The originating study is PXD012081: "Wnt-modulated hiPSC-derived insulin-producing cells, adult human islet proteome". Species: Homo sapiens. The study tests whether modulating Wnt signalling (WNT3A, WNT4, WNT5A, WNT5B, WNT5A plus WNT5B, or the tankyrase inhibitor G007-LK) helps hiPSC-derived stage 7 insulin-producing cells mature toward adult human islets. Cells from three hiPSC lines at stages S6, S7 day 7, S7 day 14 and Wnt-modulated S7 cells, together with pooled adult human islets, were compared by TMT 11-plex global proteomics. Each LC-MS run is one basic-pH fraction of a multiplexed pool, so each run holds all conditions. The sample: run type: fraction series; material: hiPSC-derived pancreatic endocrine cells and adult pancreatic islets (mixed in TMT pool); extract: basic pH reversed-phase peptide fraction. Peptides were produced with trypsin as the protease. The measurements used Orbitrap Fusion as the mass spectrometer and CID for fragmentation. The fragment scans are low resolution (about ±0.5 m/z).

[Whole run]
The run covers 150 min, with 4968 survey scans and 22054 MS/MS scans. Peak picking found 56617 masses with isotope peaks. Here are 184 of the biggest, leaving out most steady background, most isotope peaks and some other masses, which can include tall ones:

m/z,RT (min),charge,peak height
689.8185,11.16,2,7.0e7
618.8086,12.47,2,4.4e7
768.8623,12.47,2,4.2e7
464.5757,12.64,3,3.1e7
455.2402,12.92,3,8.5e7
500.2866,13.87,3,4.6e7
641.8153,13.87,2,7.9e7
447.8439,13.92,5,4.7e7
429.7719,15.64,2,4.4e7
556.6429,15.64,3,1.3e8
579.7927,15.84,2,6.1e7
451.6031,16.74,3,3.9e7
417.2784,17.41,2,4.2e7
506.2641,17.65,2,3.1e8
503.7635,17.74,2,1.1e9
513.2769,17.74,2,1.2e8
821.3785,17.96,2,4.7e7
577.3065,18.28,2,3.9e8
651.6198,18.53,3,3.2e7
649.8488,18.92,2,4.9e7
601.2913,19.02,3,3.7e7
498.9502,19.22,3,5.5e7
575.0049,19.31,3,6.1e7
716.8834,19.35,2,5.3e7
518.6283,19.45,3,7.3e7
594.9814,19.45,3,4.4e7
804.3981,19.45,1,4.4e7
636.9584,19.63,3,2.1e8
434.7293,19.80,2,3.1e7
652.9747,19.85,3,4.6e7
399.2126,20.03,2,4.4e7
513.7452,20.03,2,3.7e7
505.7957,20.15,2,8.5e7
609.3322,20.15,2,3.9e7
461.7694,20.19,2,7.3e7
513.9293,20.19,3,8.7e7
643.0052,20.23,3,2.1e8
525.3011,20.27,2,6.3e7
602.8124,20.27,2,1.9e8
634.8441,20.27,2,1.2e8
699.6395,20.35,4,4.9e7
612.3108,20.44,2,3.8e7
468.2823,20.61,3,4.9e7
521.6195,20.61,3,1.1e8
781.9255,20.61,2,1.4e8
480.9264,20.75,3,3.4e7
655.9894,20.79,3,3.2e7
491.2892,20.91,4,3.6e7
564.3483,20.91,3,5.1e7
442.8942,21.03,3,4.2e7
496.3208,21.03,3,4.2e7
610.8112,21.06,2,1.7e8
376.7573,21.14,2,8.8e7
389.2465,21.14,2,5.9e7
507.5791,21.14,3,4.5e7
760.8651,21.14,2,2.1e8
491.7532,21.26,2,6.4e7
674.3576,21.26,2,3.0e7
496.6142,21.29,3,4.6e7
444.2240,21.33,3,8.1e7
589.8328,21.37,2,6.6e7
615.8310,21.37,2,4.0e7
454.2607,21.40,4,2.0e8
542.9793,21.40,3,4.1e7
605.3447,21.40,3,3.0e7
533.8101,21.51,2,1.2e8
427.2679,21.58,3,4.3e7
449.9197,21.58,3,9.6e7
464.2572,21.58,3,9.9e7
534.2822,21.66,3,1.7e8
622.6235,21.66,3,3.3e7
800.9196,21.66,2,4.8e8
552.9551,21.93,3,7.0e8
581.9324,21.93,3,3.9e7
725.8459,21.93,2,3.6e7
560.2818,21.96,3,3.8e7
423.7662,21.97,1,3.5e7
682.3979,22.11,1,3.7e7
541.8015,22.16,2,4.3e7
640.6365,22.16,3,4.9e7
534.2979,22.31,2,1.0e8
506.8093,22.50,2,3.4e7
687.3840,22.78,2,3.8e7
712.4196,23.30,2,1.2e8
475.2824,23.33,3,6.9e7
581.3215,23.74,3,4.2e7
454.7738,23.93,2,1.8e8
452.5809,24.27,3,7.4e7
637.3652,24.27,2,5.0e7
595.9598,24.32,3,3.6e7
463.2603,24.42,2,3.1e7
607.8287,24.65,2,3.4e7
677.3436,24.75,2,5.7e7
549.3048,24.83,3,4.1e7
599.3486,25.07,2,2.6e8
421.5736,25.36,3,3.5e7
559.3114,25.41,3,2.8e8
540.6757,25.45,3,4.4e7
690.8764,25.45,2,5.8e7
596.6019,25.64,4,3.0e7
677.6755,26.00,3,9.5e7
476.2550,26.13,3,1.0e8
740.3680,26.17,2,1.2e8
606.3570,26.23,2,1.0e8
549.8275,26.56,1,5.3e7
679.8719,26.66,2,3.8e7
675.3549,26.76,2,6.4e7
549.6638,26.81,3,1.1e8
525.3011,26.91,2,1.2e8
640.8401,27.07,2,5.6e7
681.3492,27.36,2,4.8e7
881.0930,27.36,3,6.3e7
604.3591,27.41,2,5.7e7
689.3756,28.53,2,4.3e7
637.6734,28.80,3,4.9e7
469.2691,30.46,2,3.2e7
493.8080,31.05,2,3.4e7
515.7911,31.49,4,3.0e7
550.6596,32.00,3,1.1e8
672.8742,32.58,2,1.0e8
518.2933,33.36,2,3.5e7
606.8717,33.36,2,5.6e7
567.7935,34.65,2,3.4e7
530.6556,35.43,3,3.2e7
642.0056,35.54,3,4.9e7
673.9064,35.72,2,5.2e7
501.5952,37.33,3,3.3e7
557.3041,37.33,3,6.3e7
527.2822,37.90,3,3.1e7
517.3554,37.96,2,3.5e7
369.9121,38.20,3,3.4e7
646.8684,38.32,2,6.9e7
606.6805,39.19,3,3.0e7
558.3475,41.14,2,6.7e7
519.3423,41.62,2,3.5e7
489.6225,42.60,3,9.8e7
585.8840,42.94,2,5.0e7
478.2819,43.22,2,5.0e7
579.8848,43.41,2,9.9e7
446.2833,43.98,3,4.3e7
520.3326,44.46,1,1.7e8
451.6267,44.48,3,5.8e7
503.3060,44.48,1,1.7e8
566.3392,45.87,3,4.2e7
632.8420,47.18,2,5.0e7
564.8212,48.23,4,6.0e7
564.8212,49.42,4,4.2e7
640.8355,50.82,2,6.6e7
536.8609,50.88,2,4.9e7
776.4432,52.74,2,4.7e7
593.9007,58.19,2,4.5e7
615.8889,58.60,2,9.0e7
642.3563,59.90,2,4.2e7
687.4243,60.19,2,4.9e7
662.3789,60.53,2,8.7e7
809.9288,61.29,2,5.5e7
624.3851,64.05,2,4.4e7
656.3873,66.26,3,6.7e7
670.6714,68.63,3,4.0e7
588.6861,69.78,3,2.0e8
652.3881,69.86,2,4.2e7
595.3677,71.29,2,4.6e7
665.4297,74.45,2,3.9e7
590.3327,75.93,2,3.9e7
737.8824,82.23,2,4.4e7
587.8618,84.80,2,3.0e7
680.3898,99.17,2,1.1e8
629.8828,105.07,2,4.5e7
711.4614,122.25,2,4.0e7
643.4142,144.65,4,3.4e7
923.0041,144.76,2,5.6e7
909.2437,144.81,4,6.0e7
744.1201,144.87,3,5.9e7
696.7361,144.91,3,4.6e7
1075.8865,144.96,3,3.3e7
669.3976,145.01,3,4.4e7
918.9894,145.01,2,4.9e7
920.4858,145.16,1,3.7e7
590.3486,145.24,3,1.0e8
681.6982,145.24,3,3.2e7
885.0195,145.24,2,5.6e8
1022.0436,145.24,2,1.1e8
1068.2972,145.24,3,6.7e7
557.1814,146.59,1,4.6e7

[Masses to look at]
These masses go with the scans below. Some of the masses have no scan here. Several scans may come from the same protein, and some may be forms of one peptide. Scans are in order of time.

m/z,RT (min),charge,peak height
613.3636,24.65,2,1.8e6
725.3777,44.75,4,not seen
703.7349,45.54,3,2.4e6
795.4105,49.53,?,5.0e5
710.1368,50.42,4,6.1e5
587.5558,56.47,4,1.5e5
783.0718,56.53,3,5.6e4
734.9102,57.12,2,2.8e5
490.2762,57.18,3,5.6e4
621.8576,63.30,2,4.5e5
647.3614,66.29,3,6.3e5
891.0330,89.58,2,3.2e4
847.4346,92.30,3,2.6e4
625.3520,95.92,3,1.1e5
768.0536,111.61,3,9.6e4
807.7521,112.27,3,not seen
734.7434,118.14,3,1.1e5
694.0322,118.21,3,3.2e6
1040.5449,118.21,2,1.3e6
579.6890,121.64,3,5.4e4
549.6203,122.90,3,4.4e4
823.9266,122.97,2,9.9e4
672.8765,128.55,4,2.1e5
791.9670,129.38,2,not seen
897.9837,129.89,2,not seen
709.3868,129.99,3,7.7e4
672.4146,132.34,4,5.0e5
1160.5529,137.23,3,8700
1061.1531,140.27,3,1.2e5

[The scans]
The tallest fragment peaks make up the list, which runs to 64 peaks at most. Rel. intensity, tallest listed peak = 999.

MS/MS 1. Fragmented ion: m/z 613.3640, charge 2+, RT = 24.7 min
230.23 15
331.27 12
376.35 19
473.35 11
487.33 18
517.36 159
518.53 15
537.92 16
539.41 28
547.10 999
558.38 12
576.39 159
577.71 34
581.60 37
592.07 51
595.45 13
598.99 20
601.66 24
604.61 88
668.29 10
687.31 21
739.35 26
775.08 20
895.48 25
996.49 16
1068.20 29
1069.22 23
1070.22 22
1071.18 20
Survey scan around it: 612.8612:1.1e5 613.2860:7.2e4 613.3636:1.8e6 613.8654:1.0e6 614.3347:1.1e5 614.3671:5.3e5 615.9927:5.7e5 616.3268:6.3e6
Putative peptide: [TMT6plex]-TGVAEYK[TMT6plex]
Posterior probability: 90%
Matched peaks:
376.35  y(1)
539.41  y(2)
739.35  y(4)
895.48  y(6)
558.38  b(4)
687.31  b(5)
604.61  precursor-H2O 2+

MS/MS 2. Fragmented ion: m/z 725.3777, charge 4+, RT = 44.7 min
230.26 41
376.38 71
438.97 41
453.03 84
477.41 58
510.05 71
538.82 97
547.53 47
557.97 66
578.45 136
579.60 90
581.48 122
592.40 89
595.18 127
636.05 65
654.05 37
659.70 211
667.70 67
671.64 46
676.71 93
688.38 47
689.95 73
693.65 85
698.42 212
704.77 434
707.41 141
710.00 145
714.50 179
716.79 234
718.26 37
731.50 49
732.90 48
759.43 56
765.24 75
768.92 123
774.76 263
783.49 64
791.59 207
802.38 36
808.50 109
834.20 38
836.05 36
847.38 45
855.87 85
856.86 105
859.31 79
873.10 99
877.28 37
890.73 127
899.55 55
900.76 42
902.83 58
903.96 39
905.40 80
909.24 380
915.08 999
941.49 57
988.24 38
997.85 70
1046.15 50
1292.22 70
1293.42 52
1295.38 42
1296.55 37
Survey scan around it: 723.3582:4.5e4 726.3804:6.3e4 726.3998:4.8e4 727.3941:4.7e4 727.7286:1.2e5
Putative peptide: unknown

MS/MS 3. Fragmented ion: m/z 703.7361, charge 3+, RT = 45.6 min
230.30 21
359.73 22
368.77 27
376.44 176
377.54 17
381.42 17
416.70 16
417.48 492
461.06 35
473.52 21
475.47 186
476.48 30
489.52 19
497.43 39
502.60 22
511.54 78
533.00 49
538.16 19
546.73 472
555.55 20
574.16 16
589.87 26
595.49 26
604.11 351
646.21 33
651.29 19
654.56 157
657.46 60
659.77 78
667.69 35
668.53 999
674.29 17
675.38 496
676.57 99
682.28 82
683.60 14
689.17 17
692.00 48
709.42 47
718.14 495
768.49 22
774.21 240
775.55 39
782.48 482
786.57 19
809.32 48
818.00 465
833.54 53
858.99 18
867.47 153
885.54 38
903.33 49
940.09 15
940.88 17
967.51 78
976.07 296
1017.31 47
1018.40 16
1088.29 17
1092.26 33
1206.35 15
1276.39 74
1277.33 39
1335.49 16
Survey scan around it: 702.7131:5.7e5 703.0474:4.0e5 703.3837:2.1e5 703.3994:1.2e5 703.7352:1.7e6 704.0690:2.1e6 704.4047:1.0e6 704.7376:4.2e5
Putative peptide: [TMT6plex]-K[TMT6plex]MDSTANEVEAVK[TMT6plex]
Posterior probability: 99%
Matched peaks:
376.44  y(1)
475.47  y(2)
675.38  y(4)
359.73  b(2) 2+
833.54  b(3)
417.48  b(3) 2+
511.54  b(5) 2+
546.73  b(6) 2+
604.11  b(7) 2+
668.53  b(8) 2+
718.14  b(9) 2+
782.48  b(10) 2+
818.00  b(11) 2+
867.47  b(12) 2+
657.46  y(4)-H2O
885.54  y(6)-H2O
774.21  y(5) or b(10)-NH3 2+
377.54  y(1) iso1
476.48  y(2) iso1
676.57  y(4) iso1

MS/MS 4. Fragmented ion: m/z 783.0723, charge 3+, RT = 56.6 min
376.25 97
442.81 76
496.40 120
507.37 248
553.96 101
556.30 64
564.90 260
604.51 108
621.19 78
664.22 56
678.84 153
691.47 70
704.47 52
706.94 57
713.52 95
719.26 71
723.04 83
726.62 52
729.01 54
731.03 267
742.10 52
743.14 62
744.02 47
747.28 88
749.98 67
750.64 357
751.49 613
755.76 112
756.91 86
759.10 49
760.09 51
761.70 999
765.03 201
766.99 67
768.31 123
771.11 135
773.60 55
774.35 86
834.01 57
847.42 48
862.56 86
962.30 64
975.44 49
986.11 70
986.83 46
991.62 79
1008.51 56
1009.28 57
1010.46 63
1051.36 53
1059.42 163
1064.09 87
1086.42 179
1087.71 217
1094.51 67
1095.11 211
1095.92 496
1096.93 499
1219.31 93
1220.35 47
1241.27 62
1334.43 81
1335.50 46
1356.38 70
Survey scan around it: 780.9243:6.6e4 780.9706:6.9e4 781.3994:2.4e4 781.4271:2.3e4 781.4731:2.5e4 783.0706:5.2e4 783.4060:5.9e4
Putative peptide: [TMT6plex]-TGLYNYYDDEK[TMT6plex]EK[TMT6plex] + a sodium ion in place of a proton (+21.982 Da) (site open)
Posterior probability: 90%
Matched peaks:
376.25  y(1)
862.56  y(3)
991.62  y(4)
496.40  y(4) 2+
553.96  y(5) 2+
1009.28  y(12) 2+
664.22  b(4)
621.19  b(8) 2+
678.84  b(9) 2+

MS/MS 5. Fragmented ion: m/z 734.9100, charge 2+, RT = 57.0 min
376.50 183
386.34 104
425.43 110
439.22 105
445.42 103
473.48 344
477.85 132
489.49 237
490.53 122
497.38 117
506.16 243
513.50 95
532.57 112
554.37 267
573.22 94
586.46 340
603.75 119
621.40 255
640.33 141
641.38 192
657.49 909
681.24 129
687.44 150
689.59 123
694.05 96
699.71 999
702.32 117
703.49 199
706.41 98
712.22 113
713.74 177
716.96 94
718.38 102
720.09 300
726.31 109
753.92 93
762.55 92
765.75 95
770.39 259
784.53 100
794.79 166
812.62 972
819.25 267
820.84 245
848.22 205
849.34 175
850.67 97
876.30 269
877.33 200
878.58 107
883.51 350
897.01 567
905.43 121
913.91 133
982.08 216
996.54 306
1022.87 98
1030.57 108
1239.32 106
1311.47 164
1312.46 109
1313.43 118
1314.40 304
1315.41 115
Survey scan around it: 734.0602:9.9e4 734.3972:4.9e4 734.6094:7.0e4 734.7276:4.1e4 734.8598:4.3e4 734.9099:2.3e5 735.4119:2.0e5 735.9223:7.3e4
Putative peptide: [TMT6plex]-GGEILIPC[Carbamidomethyl]QPR
Posterior probability: 90%
Matched peaks:
657.49  y(5)
770.39  y(6)
883.51  y(7)
996.54  y(8)
473.48  b(3)
586.46  b(4)
699.71  b(5)
812.62  b(6)
445.42  a(3)
726.31  precursor-H2O 2+

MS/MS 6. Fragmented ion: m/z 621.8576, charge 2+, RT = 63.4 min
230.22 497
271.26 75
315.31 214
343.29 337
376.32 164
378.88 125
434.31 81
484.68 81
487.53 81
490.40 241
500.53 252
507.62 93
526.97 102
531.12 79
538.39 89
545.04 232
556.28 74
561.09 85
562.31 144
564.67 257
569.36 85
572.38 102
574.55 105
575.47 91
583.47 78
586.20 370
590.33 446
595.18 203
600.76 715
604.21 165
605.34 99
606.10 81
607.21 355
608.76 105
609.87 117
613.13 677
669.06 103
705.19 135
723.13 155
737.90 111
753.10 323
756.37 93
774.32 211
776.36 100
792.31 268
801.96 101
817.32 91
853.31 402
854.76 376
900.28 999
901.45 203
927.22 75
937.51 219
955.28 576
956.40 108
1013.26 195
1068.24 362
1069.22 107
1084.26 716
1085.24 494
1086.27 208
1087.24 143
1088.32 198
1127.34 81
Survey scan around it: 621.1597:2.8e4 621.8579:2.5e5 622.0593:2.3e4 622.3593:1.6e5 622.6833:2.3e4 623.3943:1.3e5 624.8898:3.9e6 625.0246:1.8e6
Putative peptide: [TMT6plex]-IFQSSYIR
Posterior probability: 98%
Matched peaks:
753.10  y(6)
900.28  y(7)
343.29  b(1)
490.40  b(2)
705.19  b(4)
792.31  b(5)
955.28  b(6)
1068.24  b(7)
271.26  y(2)-NH3
774.32  b(5)-H2O
590.33  a(3)
927.22  a(6)
613.13  precursor-H2O 2+
901.45  y(7) iso1
956.40  b(6) iso1
1069.22  b(7) iso1

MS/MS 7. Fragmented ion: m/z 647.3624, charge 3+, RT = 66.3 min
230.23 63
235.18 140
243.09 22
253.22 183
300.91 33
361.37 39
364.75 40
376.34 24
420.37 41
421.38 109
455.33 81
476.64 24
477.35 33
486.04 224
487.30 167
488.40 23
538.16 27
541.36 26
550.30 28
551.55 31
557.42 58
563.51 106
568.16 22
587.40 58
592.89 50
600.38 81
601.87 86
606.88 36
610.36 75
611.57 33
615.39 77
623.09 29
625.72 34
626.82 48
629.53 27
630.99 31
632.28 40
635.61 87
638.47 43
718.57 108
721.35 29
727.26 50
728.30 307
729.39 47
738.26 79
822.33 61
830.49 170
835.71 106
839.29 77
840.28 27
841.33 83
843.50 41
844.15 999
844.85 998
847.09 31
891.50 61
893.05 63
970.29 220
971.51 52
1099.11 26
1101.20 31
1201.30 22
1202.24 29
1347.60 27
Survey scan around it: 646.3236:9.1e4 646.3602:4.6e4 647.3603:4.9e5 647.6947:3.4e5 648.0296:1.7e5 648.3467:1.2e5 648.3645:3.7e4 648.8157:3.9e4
Putative peptide: [TMT6plex]-AADLQLEMTQK[TMT6plex]PH
Posterior probability: 99%
Matched peaks:
253.22  y(2)
610.36  y(3)
738.26  y(4)
839.29  y(5)
550.30  y(7) 2+
606.88  y(8) 2+
727.26  y(10) 2+
487.30  b(3)
600.38  b(4)
728.30  b(5)
841.33  b(6)
421.38  b(6) 2+
601.87  b(9) 2+
844.15  b(11) 2+
893.05  b(12) 2+
721.35  y(4)-NH3
822.33  y(5)-NH3
718.57  y(10)-H2O 2+
235.18  y(2)-H2O or b(3)-H2O 2+
486.04  b(7) 2+ or y(6) 2+
835.71  b(11)-H2O 2+ or b(11)-NH3 2+
970.29  y(6) or b(7)
488.40  b(3) iso1
729.39  b(5) iso1
840.28  y(5) iso1

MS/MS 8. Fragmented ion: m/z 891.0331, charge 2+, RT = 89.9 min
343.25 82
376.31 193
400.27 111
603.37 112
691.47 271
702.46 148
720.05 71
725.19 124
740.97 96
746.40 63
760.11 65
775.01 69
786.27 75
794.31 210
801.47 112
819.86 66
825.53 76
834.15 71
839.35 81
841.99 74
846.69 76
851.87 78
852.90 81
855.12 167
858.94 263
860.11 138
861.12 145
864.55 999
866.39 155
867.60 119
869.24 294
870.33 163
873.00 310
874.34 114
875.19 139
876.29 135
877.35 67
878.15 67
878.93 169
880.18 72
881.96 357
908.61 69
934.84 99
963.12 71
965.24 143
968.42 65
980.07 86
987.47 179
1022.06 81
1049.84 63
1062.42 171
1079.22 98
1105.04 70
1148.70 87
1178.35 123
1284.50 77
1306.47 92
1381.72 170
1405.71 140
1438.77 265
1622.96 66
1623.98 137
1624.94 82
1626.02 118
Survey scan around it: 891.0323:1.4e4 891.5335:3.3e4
Putative peptide: [TMT6plex]-LGPPAEGEVVQVK[TMT6plex]
Posterior probability: 99%
Matched peaks:
376.31  y(1)
603.37  y(3)
702.46  y(4)
801.47  y(5)
987.47  y(7)
1284.50  y(10)
1381.72  y(11)
691.47  y(11) 2+
1438.77  y(12)
720.05  y(12) 2+
343.25  b(1)
400.27  b(2)
794.31  b(6)
1178.35  b(10)
1306.47  b(11)
1405.71  b(12)
881.96  precursor-H2O 2+

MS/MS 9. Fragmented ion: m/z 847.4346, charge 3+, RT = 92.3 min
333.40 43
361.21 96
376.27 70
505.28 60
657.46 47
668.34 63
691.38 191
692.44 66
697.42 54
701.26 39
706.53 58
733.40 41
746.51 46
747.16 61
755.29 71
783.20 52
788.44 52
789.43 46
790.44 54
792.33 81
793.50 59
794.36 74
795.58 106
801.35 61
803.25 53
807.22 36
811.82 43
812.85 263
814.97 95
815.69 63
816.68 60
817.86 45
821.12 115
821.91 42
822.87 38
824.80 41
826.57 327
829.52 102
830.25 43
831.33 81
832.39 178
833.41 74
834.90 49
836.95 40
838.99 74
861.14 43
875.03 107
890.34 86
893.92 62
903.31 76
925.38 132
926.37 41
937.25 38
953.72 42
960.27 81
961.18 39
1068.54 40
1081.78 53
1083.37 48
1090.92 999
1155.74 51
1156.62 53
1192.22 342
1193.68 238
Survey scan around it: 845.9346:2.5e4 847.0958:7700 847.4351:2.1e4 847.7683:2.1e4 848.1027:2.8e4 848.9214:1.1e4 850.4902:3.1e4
Putative peptide: [TMT6plex]-MPYPRPGTC[Carbamidomethyl]PGGTFTPSMK[TMT6plex]
Posterior probability: 90%
Matched peaks:
376.27  y(1)
691.38  y(4)
706.53  y(11) 2+
960.27  y(16) 2+
1090.92  y(18) 2+
361.21  b(1)
801.35  b(13) 2+
875.03  b(14) 2+
925.38  b(15) 2+
792.33  y(5) or b(13)-H2O 2+
692.44  y(4) iso1

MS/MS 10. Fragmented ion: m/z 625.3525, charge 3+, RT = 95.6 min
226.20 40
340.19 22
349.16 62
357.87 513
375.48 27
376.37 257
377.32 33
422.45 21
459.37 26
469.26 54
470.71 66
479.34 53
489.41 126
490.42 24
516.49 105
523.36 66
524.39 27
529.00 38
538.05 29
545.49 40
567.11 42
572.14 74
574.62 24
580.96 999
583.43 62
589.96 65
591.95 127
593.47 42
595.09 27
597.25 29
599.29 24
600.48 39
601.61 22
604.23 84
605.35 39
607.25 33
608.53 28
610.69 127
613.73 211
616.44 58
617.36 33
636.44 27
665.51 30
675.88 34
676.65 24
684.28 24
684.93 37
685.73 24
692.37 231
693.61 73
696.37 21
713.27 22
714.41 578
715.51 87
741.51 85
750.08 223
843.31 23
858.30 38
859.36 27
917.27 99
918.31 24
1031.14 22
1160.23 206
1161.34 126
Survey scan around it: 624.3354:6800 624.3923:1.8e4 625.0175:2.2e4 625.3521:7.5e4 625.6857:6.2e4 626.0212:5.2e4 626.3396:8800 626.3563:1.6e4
Putative peptide: [TMT6plex]-SLDFPQNEPQIK[TMT6plex]
Posterior probability: 99%
Matched peaks:
376.37  y(1)
489.41  y(2)
714.41  y(4)
357.87  y(4) 2+
479.34  y(6) 2+
591.95  y(8) 2+
665.51  y(9) 2+
692.37  b(4)
917.27  b(6)
459.37  b(6) 2+
516.49  b(7) 2+
580.96  b(8) 2+
750.08  b(11) 2+
377.32  y(1) iso1
490.42  y(2) iso1
715.51  y(4) iso1
918.31  b(6) iso1

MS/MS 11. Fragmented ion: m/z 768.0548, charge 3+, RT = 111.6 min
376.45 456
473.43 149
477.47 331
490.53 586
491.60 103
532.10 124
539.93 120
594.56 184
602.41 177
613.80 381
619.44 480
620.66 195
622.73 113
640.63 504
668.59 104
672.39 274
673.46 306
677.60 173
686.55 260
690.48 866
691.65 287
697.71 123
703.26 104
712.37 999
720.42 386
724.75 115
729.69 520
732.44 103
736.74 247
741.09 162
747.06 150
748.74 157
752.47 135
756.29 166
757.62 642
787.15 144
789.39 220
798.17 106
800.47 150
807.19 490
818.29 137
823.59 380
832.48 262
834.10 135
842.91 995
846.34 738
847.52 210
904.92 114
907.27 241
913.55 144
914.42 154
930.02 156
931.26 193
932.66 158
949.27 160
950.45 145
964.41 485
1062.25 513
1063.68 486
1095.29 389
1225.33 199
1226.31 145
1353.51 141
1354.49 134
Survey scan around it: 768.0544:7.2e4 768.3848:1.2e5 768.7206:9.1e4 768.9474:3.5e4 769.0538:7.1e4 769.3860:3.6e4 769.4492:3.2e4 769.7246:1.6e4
Putative peptide: [TMT6plex]-LSLEDSGMYQC[Carbamidomethyl]VAENK[TMT6plex]
Posterior probability: 99%
Matched peaks:
376.45  y(1)
490.53  y(2)
619.44  y(3)
690.48  y(4)
789.39  y(5)
686.55  y(9) 2+
672.39  b(4)
532.10  b(8) 2+
757.62  b(11) 2+
807.19  b(12) 2+
907.27  b(14) 2+
964.41  b(15) 2+
473.43  y(2)-NH3
602.41  y(3)-NH3
913.55  b(7)-H2O
668.59  b(10)-H2O 2+
798.17  b(12)-H2O 2+
677.60  b(10) 2+ or y(9)-H2O 2+
491.60  y(2) iso1
691.65  y(4) iso1

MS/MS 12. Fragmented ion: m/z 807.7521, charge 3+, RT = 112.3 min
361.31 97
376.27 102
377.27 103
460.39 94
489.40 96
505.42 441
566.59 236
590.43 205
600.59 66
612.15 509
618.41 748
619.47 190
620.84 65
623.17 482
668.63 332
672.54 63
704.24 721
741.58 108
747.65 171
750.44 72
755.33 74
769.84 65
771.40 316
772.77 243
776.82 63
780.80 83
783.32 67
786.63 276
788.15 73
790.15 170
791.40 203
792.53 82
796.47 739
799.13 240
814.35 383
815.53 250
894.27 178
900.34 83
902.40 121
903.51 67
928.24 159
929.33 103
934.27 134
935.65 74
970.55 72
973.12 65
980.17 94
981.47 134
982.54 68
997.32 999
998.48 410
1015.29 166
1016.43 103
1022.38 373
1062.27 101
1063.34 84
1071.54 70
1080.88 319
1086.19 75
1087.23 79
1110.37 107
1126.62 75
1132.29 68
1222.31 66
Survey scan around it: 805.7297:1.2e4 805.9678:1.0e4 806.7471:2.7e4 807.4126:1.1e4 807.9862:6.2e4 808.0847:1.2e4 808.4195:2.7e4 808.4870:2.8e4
Putative peptide: [TMT6plex]-AQDAGVYQC[Carbamidomethyl]LASNPVGTVVSR
Posterior probability: 99%
Matched peaks:
361.31  y(3)
460.39  y(4)
618.41  y(6)
814.35  y(8)
928.24  y(9)
1015.29  y(10)
600.59  y(12) 2+
997.32  y(19) 2+
771.40  b(6)
934.27  b(7)
668.63  b(10) 2+
704.24  b(11) 2+
747.65  b(12) 2+
902.40  b(15) 2+
981.47  b(17) 2+
1080.88  b(19) 2+
1071.54  b(19)-H2O 2+
619.47  y(6) iso1
815.53  y(8) iso1
929.33  y(9) iso1
1016.43  y(10) iso1

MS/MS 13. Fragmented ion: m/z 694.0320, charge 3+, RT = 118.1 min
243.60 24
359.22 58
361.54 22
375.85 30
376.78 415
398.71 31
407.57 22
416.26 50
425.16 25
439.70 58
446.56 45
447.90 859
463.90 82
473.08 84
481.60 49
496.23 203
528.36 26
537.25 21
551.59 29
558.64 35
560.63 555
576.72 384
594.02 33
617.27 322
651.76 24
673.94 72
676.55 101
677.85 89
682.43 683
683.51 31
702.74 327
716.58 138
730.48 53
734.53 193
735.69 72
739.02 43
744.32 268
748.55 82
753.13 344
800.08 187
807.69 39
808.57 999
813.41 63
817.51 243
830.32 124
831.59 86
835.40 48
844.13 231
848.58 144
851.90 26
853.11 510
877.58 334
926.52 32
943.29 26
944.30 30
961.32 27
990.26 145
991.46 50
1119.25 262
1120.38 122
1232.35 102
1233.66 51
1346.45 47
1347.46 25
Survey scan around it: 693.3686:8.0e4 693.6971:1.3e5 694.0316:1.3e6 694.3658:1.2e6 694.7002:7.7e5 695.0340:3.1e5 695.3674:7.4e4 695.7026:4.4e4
Putative peptide: [TMT6plex]-MSGGWELELNGTEAK[TMT6plex]
Posterior probability: 99%
Matched peaks:
734.53  y(5)
848.58  y(6)
961.32  y(7)
748.55  b(5)
877.58  b(6)
990.26  b(7)
496.23  b(7) 2+
1119.25  b(8)
560.63  b(8) 2+
1232.35  b(9)
617.27  b(9) 2+
1346.45  b(10)
673.94  b(10) 2+
702.74  b(11) 2+
753.13  b(12) 2+
853.11  b(14) 2+
359.22  y(1)-NH3
830.32  y(6)-H2O
808.57  b(13)-H2O 2+
844.13  b(14)-H2O 2+
744.32  b(12)-H2O 2+ or b(12)-NH3 2+
735.69  y(5) iso1
1120.38  b(8) iso1
1347.46  b(10) iso1

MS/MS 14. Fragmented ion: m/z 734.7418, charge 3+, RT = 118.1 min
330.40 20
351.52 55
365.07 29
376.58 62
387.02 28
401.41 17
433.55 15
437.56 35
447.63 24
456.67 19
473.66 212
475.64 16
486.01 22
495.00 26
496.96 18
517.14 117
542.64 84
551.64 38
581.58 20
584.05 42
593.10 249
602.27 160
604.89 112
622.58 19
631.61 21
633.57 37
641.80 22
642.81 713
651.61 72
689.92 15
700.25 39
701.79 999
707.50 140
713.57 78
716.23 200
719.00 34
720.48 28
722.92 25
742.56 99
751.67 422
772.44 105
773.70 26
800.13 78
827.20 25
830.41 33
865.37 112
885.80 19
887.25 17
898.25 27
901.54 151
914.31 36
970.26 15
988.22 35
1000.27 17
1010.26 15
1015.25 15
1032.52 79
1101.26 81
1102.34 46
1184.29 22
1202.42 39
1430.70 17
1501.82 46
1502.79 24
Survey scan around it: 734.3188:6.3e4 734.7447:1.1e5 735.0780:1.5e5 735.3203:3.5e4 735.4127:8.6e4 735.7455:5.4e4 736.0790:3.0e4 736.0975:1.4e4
Putative peptide: [TMT6plex]-SSLSPEGTLTVEAPMPK[TMT6plex]
Posterior probability: 99%
Matched peaks:
701.79  y(4)
772.44  y(5)
901.54  y(6)
517.14  b(3)
830.41  b(6)
495.00  b(8) 2+
602.27  b(10) 2+
651.61  b(11) 2+
1430.70  b(12)
716.23  b(12) 2+
865.37  b(15) 2+
486.01  b(8)-H2O 2+
593.10  b(10)-H2O 2+
642.81  b(11)-H2O 2+
742.56  b(13)-H2O 2+ or y(12)-H2O 2+
751.67  y(12) 2+ or b(13) 2+

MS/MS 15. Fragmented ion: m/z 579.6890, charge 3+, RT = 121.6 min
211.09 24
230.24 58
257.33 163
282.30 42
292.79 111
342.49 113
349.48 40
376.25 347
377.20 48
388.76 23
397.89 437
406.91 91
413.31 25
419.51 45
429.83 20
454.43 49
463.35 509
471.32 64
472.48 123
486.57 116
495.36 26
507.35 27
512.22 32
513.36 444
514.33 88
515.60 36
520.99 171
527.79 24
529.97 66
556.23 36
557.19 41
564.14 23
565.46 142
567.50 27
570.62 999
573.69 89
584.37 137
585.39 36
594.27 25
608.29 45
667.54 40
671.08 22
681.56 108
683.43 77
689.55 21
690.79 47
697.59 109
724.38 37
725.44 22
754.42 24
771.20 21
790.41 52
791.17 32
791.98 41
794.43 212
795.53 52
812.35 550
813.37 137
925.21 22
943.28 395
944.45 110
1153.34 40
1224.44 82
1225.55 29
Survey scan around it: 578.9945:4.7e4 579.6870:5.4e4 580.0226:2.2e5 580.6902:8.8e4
Putative peptide: [TMT6plex]-LQIVEMPLAHK[TMT6plex]
Posterior probability: 99%
Matched peaks:
376.25  y(1)
513.36  y(2)
257.33  y(2) 2+
697.59  y(4)
794.43  y(5)
397.89  y(5) 2+
463.35  y(6) 2+
527.79  y(7) 2+
471.32  b(2)
683.43  b(4)
342.49  b(4) 2+
812.35  b(5)
406.91  b(5) 2+
943.28  b(6)
472.48  b(6) 2+
520.99  b(7) 2+
1224.44  b(9)
681.56  b(10) 2+
495.36  y(2)-H2O
292.79  y(3) 2+ or b(3) 2+
584.37  y(3) or b(3)
573.69  precursor-H2O 3+
377.20  y(1) iso1
514.33  y(2) iso1
795.53  y(5) iso1
813.37  b(5) iso1
944.45  b(6) iso1
1225.55  b(9) iso1

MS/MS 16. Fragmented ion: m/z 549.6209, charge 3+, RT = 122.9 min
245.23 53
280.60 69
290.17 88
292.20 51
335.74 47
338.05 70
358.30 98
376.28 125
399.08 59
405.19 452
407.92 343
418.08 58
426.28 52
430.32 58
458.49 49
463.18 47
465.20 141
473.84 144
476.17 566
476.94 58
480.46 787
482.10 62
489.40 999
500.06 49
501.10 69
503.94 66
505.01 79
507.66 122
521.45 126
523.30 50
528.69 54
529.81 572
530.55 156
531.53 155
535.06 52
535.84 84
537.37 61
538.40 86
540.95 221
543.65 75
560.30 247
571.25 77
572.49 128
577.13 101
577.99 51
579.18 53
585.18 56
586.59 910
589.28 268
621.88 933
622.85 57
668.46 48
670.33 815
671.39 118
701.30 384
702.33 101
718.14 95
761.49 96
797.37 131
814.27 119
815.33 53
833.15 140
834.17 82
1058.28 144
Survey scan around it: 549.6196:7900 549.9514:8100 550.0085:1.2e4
Putative peptide: [TMT6plex]-SIAAELDELADDR
Posterior probability: 99%
Matched peaks:
290.17  y(2)
405.19  y(3)
476.17  y(4)
589.28  y(5)
718.14  y(6)
833.15  y(7)
473.84  y(8) 2+
538.40  y(9) 2+
430.32  b(2)
501.10  b(3)
572.49  b(4)
701.30  b(5)
814.27  b(6)
407.92  b(6) 2+
529.81  b(8) 2+
586.59  b(9) 2+
621.88  b(10) 2+
571.25  y(5)-H2O
670.33  b(11)-H2O 2+
702.33  b(5) iso1
834.17  y(7) iso1

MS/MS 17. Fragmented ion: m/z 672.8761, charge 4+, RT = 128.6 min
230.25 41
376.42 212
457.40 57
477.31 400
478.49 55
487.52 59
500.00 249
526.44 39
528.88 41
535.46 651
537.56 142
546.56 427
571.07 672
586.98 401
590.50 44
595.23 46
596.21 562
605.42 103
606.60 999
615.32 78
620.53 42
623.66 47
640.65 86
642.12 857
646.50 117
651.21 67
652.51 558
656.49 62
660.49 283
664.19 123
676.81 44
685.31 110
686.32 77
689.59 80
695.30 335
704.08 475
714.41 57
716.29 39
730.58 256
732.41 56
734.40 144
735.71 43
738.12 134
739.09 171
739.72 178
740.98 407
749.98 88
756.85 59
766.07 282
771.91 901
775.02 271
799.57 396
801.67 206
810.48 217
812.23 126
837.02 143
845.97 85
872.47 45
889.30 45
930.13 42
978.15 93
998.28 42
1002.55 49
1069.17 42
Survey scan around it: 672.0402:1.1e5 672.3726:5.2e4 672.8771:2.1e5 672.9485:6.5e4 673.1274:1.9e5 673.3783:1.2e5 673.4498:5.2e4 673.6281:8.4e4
Putative peptide: [TMT6plex]-NLEPEWAAAASEVK[TMT6plex]EQTK[TMT6plex]
Posterior probability: 99%
Matched peaks:
376.42  y(1)
477.31  y(2)
605.42  y(3)
734.40  y(4)
546.56  y(5) 2+
596.21  y(6) 2+
660.49  y(7) 2+
704.08  y(8) 2+
739.72  y(9) 2+
775.02  y(10) 2+
810.48  y(11) 2+
845.97  y(12) 2+
457.40  b(2)
812.23  b(5)
606.60  b(9) 2+
642.12  b(10) 2+
685.31  b(11) 2+
749.98  b(12) 2+
799.57  b(13) 2+
978.15  b(14) 2+
730.58  y(9)-H2O 2+
766.07  y(10)-H2O 2+
801.67  y(11)-H2O 2+
837.02  y(12)-H2O 2+
930.13  y(13)-H2O 2+
740.98  b(12)-H2O 2+
478.49  y(2) iso1

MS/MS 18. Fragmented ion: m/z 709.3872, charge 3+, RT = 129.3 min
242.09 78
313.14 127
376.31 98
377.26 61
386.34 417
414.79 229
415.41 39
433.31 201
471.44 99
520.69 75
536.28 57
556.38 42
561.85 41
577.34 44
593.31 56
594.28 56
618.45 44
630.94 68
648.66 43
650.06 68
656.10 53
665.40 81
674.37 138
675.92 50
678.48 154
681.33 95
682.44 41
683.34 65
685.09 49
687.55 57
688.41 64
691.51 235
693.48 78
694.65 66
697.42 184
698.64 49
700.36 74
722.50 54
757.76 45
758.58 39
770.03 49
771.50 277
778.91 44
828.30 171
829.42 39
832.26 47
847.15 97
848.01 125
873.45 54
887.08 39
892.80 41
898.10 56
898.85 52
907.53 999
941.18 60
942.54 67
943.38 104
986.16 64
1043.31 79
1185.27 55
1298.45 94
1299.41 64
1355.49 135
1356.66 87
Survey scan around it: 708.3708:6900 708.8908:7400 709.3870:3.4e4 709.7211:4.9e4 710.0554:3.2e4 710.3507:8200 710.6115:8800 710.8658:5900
Putative peptide: [Acetyl]-AGAAPTTAFGQAVIGPPGSGK[TMT6plex]
Posterior probability: 99%
Matched peaks:
376.31  y(1)
433.31  y(2)
577.34  y(4)
674.37  y(5)
771.50  y(6)
386.34  y(6) 2+
828.30  y(7)
414.79  y(7) 2+
471.44  y(8) 2+
556.38  y(10) 2+
722.50  y(13) 2+
907.53  y(17) 2+
943.38  y(18) 2+
242.09  b(3)
313.14  b(4)
683.34  b(8)
593.31  b(13) 2+
650.06  b(14) 2+
678.48  b(15) 2+
665.40  b(8)-H2O
829.42  y(7) iso1

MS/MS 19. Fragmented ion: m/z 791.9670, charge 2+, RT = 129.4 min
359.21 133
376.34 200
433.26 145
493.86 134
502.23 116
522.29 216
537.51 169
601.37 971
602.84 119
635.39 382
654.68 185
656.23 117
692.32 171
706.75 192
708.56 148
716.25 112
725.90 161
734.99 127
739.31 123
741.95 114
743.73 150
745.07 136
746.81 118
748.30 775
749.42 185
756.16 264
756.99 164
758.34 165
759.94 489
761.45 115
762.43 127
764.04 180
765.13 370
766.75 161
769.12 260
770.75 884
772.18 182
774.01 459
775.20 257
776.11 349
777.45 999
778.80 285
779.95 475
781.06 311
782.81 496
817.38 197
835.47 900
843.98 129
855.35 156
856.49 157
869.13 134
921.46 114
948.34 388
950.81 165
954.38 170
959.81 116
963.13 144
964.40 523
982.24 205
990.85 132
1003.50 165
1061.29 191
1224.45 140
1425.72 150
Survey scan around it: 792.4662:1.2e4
Putative peptide: [TMT6plex]-EYLLSFPAGK[TMT6plex]
Posterior probability: 99%
Matched peaks:
376.34  y(1)
433.26  y(2)
601.37  y(4)
835.47  y(6)
948.34  y(7)
359.21  b(1)
522.29  b(2)
635.39  b(3)
748.30  y(5) or b(4)
817.38  b(5)-H2O or y(6)-H2O
782.81  precursor-H2O 2+

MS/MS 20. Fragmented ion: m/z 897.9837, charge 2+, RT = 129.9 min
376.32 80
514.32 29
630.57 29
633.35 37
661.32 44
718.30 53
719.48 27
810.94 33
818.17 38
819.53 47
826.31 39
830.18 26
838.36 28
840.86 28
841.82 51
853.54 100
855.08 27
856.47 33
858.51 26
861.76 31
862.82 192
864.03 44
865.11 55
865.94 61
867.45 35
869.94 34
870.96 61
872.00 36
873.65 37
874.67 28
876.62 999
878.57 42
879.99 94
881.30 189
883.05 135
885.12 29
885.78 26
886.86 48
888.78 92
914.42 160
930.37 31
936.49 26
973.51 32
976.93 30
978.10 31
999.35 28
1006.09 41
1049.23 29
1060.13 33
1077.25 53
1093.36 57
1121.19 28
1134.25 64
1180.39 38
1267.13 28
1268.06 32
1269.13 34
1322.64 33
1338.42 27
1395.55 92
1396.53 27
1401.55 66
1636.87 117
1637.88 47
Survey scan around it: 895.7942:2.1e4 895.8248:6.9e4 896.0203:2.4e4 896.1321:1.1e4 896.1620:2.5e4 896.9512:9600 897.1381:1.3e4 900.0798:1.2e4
Putative peptide: [TMT6plex]-GIGGFGYPAMAAINAR
Posterior probability: 99%
Matched peaks:
914.42  y(9)
1395.55  y(14)
514.32  b(4)
661.32  b(5)
718.30  b(6)
881.30  b(7)
1180.39  b(10)
1322.64  b(12)
633.35  a(5)
888.78  precursor-H2O 2+
719.48  b(6) iso1
1396.53  y(14) iso1

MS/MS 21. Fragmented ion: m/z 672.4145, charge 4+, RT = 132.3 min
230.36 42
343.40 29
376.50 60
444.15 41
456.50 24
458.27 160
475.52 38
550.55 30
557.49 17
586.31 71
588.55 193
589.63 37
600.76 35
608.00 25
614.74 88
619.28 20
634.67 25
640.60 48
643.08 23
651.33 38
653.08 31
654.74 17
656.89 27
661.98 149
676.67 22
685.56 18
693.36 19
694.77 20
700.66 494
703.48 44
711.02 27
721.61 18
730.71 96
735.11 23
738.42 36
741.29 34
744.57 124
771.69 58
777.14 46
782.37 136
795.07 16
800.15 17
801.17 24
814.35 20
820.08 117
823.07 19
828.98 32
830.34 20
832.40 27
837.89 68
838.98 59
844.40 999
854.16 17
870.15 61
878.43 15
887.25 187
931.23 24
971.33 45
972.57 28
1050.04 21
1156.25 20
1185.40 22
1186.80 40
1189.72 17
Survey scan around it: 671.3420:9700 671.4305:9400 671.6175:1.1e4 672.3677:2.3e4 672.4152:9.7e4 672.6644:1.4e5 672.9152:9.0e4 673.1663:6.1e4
Putative peptide: [TMT6plex]-LITK[TMT6plex]PSEGTTLRVEDLVK[TMT6plex]
Posterior probability: 99%
Matched peaks:
376.50  y(1)
475.52  y(2)
588.55  y(3)
703.48  y(4)
730.71  y(11) 2+
887.25  y(14) 2+
782.37  y(17) 3+
343.40  b(1)
456.50  b(2)
557.49  b(3)
614.74  b(7) 2+
700.66  b(15) 3+
458.27  b(4) 2+ or y(2)-NH3
589.63  y(3) iso1

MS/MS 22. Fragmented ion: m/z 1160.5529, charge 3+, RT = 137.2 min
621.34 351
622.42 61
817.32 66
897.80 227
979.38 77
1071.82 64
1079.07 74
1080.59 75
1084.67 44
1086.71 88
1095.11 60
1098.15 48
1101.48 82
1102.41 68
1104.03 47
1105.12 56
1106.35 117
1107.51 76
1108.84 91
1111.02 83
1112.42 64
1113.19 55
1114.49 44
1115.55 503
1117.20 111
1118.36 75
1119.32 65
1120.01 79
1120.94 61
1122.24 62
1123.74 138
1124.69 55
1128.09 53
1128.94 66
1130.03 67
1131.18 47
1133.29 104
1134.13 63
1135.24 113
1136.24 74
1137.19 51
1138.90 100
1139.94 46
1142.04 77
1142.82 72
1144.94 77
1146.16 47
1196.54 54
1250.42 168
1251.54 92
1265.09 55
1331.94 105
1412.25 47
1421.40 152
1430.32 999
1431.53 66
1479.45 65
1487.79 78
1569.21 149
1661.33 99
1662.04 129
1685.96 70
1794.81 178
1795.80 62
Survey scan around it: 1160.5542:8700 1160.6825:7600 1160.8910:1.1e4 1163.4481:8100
Putative peptide: [TMT6plex]-IYDPVC[Carbamidomethyl]GTDGNTYPNEC[Carbamidomethyl]VLC[Carbamidomethyl]FENRK[TMT6plex]
Posterior probability: 90%
Matched peaks:
1794.81  y(12)
897.80  y(12) 2+
979.38  y(13) 2+
1086.71  y(15) 2+
1115.55  y(16) 2+
1331.94  y(20) 2+
1430.32  y(22) 2+
1487.79  y(23) 2+
1569.21  y(24) 2+
621.34  b(3)
817.32  b(5)
1135.24  b(8)
1250.42  b(9)
1421.40  b(11)
1106.35  y(16)-H2O 2+
622.42  b(3) iso1
1136.24  b(8) iso1
1251.54  b(9) iso1
1795.80  y(12) iso1

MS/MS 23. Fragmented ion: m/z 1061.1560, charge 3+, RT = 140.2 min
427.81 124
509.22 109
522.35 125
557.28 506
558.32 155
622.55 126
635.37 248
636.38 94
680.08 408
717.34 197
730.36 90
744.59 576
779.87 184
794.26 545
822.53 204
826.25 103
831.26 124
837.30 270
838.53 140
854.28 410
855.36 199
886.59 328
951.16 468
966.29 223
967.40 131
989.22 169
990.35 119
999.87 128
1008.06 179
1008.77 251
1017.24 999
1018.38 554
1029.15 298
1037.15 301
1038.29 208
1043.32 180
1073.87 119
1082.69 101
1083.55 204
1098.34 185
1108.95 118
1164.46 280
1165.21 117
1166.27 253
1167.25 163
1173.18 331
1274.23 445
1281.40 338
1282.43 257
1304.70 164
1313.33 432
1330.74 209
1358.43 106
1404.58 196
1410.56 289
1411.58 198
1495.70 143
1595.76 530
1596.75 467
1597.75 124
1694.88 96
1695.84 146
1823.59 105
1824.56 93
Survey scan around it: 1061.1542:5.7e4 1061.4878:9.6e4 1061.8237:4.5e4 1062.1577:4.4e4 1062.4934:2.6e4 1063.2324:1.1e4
Putative peptide: [TMT6plex]-VLDC[Carbamidomethyl]HYPEDEVGQEDEAESDIFSIR
Posterior probability: 99%
Matched peaks:
522.35  y(4)
635.37  y(5)
837.30  y(7)
966.29  y(8)
1037.15  y(9)
1166.27  y(10)
1281.40  y(11)
1410.56  y(12)
1595.76  y(14)
1694.88  y(15)
1823.59  y(16)
1082.69  y(19) 2+
1313.33  y(22) 2+
557.28  b(3)
717.34  b(4)
854.28  b(5)
427.81  b(5) 2+
1017.24  b(6)
509.22  b(6) 2+
622.55  b(8) 2+
1358.43  b(9)
680.08  b(9) 2+
744.59  b(10) 2+
794.26  b(11) 2+
886.59  b(13) 2+
951.16  b(14) 2+
1008.77  b(15) 2+
1108.95  b(17) 2+
1173.18  b(18) 2+
1274.23  b(20) 2+
1330.74  b(21) 2+
1404.58  b(22) 2+
1073.87  y(19)-H2O 2+
826.25  a(5)
822.53  b(12) 2+ or y(21) 3+
558.32  b(3) iso1
636.38  y(5) iso1
855.36  b(5) iso1
967.40  y(8) iso1
1018.38  b(6) iso1
1038.29  y(9) iso1
1167.25  y(10) iso1
1282.43  y(11) iso1
1411.58  y(12) iso1
1596.75  y(14) iso1
1824.56  y(16) iso1

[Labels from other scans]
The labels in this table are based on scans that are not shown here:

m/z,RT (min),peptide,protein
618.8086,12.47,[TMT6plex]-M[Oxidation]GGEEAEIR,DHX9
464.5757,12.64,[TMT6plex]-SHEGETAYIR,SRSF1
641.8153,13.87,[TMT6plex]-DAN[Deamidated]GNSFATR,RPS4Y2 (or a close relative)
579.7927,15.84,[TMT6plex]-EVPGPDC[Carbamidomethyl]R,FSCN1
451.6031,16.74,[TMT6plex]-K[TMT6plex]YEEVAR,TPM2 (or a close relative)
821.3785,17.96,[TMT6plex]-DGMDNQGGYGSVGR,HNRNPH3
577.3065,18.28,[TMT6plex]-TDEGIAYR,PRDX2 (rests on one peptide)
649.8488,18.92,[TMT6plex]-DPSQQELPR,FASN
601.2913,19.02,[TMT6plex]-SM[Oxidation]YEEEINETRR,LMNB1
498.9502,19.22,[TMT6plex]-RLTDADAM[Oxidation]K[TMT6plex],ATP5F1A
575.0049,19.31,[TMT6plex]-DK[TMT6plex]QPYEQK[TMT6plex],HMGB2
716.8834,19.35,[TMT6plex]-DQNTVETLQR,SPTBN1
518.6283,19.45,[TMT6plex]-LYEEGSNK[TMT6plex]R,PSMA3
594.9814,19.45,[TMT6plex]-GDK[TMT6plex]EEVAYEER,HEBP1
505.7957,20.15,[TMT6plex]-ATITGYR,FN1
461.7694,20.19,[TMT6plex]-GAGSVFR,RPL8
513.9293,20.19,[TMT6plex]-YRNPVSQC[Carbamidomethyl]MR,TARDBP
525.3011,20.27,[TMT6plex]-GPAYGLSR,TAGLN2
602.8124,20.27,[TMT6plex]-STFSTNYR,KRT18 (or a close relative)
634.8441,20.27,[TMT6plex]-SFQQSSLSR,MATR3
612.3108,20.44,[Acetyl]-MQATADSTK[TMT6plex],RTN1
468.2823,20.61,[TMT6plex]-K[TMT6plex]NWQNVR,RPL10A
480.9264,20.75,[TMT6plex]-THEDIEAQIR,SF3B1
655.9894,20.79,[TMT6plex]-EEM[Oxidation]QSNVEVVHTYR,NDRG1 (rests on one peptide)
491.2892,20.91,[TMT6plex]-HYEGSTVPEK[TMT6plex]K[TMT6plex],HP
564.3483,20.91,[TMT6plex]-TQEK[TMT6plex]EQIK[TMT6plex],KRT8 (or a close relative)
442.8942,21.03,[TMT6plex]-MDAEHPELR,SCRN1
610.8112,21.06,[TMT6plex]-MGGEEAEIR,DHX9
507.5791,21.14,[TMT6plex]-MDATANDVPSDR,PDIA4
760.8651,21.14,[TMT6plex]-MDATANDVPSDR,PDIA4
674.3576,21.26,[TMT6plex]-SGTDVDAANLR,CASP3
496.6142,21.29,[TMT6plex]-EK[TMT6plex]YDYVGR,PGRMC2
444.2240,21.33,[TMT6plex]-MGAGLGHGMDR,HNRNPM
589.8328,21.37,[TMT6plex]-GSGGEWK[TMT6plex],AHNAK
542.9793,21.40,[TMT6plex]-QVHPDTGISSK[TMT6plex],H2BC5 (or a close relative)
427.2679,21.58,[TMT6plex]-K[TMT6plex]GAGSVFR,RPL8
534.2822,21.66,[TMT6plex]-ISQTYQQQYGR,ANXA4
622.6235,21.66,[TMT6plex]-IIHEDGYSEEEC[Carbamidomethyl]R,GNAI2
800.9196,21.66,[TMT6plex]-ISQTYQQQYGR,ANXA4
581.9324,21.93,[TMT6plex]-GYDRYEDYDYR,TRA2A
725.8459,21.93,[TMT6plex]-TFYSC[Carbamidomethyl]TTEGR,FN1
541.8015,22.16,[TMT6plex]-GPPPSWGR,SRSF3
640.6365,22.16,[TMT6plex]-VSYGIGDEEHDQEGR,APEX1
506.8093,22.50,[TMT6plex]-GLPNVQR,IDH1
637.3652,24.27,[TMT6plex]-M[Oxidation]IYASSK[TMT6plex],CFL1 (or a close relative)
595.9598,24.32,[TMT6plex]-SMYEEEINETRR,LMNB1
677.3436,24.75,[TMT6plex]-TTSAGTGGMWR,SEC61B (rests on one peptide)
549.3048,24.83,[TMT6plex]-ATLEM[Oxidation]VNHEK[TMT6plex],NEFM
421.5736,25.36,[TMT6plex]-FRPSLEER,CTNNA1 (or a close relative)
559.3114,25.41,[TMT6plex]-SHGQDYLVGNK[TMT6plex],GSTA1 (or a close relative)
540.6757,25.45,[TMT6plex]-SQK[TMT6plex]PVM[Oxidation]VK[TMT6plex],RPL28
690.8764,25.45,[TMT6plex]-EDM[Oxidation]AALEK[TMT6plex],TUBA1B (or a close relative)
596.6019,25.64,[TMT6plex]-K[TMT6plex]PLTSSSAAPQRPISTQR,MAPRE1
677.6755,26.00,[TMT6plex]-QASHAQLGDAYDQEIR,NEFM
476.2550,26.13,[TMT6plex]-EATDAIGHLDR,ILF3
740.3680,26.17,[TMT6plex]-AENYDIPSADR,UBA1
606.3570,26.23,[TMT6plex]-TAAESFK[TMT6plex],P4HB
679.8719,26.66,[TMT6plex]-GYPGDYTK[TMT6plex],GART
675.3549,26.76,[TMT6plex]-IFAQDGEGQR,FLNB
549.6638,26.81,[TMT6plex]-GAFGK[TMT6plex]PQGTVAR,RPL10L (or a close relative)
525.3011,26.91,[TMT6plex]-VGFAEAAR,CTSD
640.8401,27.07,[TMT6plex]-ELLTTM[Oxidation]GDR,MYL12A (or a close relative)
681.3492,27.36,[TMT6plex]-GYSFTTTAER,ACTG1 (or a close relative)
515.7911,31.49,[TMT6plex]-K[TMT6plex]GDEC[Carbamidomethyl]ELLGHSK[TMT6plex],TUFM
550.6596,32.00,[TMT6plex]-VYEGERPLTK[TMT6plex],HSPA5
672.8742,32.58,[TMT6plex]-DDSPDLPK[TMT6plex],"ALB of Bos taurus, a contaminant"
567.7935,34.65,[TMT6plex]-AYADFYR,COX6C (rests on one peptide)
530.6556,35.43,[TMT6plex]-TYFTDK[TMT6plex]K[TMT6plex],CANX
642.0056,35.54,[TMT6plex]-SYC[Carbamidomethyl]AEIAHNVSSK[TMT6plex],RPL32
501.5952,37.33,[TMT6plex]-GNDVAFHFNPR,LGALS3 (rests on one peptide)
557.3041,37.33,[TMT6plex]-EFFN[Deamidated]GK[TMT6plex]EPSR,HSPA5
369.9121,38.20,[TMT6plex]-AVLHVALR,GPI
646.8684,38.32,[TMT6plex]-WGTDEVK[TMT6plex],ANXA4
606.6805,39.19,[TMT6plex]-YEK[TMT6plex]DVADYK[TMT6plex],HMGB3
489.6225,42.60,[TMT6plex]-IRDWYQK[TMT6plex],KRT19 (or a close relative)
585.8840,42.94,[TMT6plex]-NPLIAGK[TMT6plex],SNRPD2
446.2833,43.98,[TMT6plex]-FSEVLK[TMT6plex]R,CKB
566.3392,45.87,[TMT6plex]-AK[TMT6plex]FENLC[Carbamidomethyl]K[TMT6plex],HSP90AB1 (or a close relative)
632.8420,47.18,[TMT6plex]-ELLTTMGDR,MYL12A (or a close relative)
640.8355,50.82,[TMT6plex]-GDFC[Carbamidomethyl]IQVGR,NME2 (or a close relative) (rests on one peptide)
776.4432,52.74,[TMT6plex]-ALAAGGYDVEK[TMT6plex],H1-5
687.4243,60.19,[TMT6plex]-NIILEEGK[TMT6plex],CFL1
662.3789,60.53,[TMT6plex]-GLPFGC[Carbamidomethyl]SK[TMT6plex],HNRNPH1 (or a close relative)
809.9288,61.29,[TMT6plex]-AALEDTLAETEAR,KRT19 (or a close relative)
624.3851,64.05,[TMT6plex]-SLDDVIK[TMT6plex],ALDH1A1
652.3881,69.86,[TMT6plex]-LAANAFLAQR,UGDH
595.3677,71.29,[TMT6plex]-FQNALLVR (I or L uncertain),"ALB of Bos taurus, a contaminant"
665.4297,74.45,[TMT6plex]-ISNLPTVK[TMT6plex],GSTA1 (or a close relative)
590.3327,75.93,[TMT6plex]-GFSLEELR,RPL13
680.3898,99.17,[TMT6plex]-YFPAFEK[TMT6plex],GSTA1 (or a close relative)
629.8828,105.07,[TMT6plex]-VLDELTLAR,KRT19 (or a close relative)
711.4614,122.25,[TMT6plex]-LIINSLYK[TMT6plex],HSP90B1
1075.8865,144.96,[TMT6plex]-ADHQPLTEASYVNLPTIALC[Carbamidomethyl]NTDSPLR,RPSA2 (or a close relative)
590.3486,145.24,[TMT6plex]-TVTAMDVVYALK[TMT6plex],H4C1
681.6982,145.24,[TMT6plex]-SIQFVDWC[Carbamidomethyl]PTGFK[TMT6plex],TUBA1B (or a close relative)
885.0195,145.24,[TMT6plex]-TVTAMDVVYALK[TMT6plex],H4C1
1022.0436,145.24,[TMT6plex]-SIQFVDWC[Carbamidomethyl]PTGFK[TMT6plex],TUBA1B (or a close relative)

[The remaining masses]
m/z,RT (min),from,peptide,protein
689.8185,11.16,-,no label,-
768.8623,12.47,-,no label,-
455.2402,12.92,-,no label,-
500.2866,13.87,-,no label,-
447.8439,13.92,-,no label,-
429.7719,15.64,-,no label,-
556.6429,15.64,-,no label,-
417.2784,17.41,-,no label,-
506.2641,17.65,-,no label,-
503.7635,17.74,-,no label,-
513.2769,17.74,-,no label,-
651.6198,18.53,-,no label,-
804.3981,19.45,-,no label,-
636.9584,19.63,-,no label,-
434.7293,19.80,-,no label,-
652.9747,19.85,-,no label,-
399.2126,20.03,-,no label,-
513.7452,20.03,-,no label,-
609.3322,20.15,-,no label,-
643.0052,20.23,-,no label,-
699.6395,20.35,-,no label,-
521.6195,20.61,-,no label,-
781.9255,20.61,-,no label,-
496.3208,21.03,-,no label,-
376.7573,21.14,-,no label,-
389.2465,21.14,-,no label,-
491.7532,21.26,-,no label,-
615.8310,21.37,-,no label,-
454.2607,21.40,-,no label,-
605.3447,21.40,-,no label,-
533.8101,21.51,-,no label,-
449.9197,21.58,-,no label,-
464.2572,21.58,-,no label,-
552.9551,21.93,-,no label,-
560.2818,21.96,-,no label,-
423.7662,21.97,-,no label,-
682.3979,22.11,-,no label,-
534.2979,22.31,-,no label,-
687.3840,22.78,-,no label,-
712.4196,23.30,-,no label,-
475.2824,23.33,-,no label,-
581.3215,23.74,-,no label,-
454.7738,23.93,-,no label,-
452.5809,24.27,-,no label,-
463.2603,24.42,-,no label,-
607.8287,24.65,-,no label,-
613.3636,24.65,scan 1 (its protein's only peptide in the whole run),[TMT6plex]-TGVAEYK[TMT6plex],CENPI (rests on one peptide)
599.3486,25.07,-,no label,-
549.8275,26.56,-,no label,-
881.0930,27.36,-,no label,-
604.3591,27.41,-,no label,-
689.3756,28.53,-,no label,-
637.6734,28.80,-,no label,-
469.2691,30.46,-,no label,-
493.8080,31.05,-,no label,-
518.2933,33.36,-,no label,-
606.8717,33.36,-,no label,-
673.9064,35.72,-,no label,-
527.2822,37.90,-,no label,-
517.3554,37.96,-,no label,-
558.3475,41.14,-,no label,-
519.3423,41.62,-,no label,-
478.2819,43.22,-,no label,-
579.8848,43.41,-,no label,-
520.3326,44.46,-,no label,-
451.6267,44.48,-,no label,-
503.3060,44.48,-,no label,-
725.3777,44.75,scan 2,no label,-
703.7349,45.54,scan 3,[TMT6plex]-K[TMT6plex]MDSTANEVEAVK[TMT6plex],P4HB
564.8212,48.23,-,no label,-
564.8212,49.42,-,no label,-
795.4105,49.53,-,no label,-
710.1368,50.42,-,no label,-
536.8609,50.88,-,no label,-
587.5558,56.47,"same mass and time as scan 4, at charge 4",[TMT6plex]-TGLYNYYDDEK[TMT6plex]EK[TMT6plex] with a sodium ion in place of a proton (+21.982 Da); the site is not settled,SERPINH1
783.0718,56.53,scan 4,"[TMT6plex]-TGLYNYYDDEK[TMT6plex]EK[TMT6plex], carrying a sodium ion in place of a proton (+21.982 Da) at an undetermined site",SERPINH1
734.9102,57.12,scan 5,[TMT6plex]-GGEILIPC[Carbamidomethyl]QPR,CNTN2
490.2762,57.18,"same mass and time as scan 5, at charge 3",[TMT6plex]-GGEILIPC[Carbamidomethyl]QPR,CNTN2
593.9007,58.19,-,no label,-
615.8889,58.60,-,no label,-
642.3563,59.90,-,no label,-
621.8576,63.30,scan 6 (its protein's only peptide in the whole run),[TMT6plex]-IFQSSYIR,VWA5B2 (rests on one peptide)
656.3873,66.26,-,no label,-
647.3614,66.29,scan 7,[TMT6plex]-AADLQLEMTQK[TMT6plex]PH,BCAT2
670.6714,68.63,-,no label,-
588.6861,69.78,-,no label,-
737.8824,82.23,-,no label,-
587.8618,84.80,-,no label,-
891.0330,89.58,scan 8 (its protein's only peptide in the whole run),[TMT6plex]-LGPPAEGEVVQVK[TMT6plex],KDM4C (rests on one peptide)
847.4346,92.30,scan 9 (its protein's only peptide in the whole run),[TMT6plex]-MPYPRPGTC[Carbamidomethyl]PGGTFTPSMK[TMT6plex],SEMA3F (rests on one peptide)
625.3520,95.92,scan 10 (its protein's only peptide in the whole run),[TMT6plex]-SLDFPQNEPQIK[TMT6plex],SRFBP1 (rests on one peptide)
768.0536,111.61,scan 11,[TMT6plex]-LSLEDSGMYQC[Carbamidomethyl]VAENK[TMT6plex],CNTN2
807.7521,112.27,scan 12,[TMT6plex]-AQDAGVYQC[Carbamidomethyl]LASNPVGTVVSR,CNTN2
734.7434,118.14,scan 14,[TMT6plex]-SSLSPEGTLTVEAPMPK[TMT6plex],HSPB1
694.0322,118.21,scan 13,[TMT6plex]-MSGGWELELNGTEAK[TMT6plex],C1QBP
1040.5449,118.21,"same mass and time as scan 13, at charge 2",[TMT6plex]-MSGGWELELNGTEAK[TMT6plex],C1QBP
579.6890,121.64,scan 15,[TMT6plex]-LQIVEMPLAHK[TMT6plex],SERPINH1
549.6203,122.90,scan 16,[TMT6plex]-SIAAELDELADDR,STX16
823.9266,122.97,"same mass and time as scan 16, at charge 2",[TMT6plex]-SIAAELDELADDR,STX16
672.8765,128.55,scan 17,[TMT6plex]-NLEPEWAAAASEVK[TMT6plex]EQTK[TMT6plex],PDIA6
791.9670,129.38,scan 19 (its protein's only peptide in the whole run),[TMT6plex]-EYLLSFPAGK[TMT6plex],VPS39 (rests on one peptide)
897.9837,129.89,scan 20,[TMT6plex]-GIGGFGYPAMAAINAR,PDIA6
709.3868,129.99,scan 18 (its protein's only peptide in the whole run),[Acetyl]-AGAAPTTAFGQAVIGPPGSGK[TMT6plex],GPN2 (rests on one peptide)
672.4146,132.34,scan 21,[TMT6plex]-LITK[TMT6plex]PSEGTTLRVEDLVK[TMT6plex],MRE11
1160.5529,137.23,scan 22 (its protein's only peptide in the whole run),[TMT6plex]-IYDPVC[Carbamidomethyl]GTDGNTYPNEC[Carbamidomethyl]VLC[Carbamidomethyl]FENRK[TMT6plex],SPINK1 (rests on one peptide)
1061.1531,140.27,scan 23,[TMT6plex]-VLDC[Carbamidomethyl]HYPEDEVGQEDEAESDIFSIR,C1QBP
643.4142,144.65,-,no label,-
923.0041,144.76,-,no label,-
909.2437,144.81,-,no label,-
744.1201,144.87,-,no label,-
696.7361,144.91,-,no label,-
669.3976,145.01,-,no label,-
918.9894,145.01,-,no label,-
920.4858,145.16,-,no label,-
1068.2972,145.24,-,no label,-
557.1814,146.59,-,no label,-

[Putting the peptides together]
- Scans 4 and 15: 2 peptides of Serpin H1 (SERPINH1, P50454). These scans cover residues 240-263 of its 418 residues.
- Scans 5, 11 and 12: 3 peptides of Contactin-2 (CNTN2, Q02246). These scans cover residues 103-123, 385-400 and 433-443 of its 1040 residues.
- Scans 13 and 23: 2 peptides of Complement component 1 Q subcomponent-binding protein, mitochondrial (C1QBP, Q07021). These scans cover residues 105-119 and 183-207 of its 282 residues.
- Scans 17 and 20: 2 peptides of Protein disulfide-isomerase A6 (PDIA6, Q15084). These scans cover residues 195-212 and 350-365 of its 440 residues.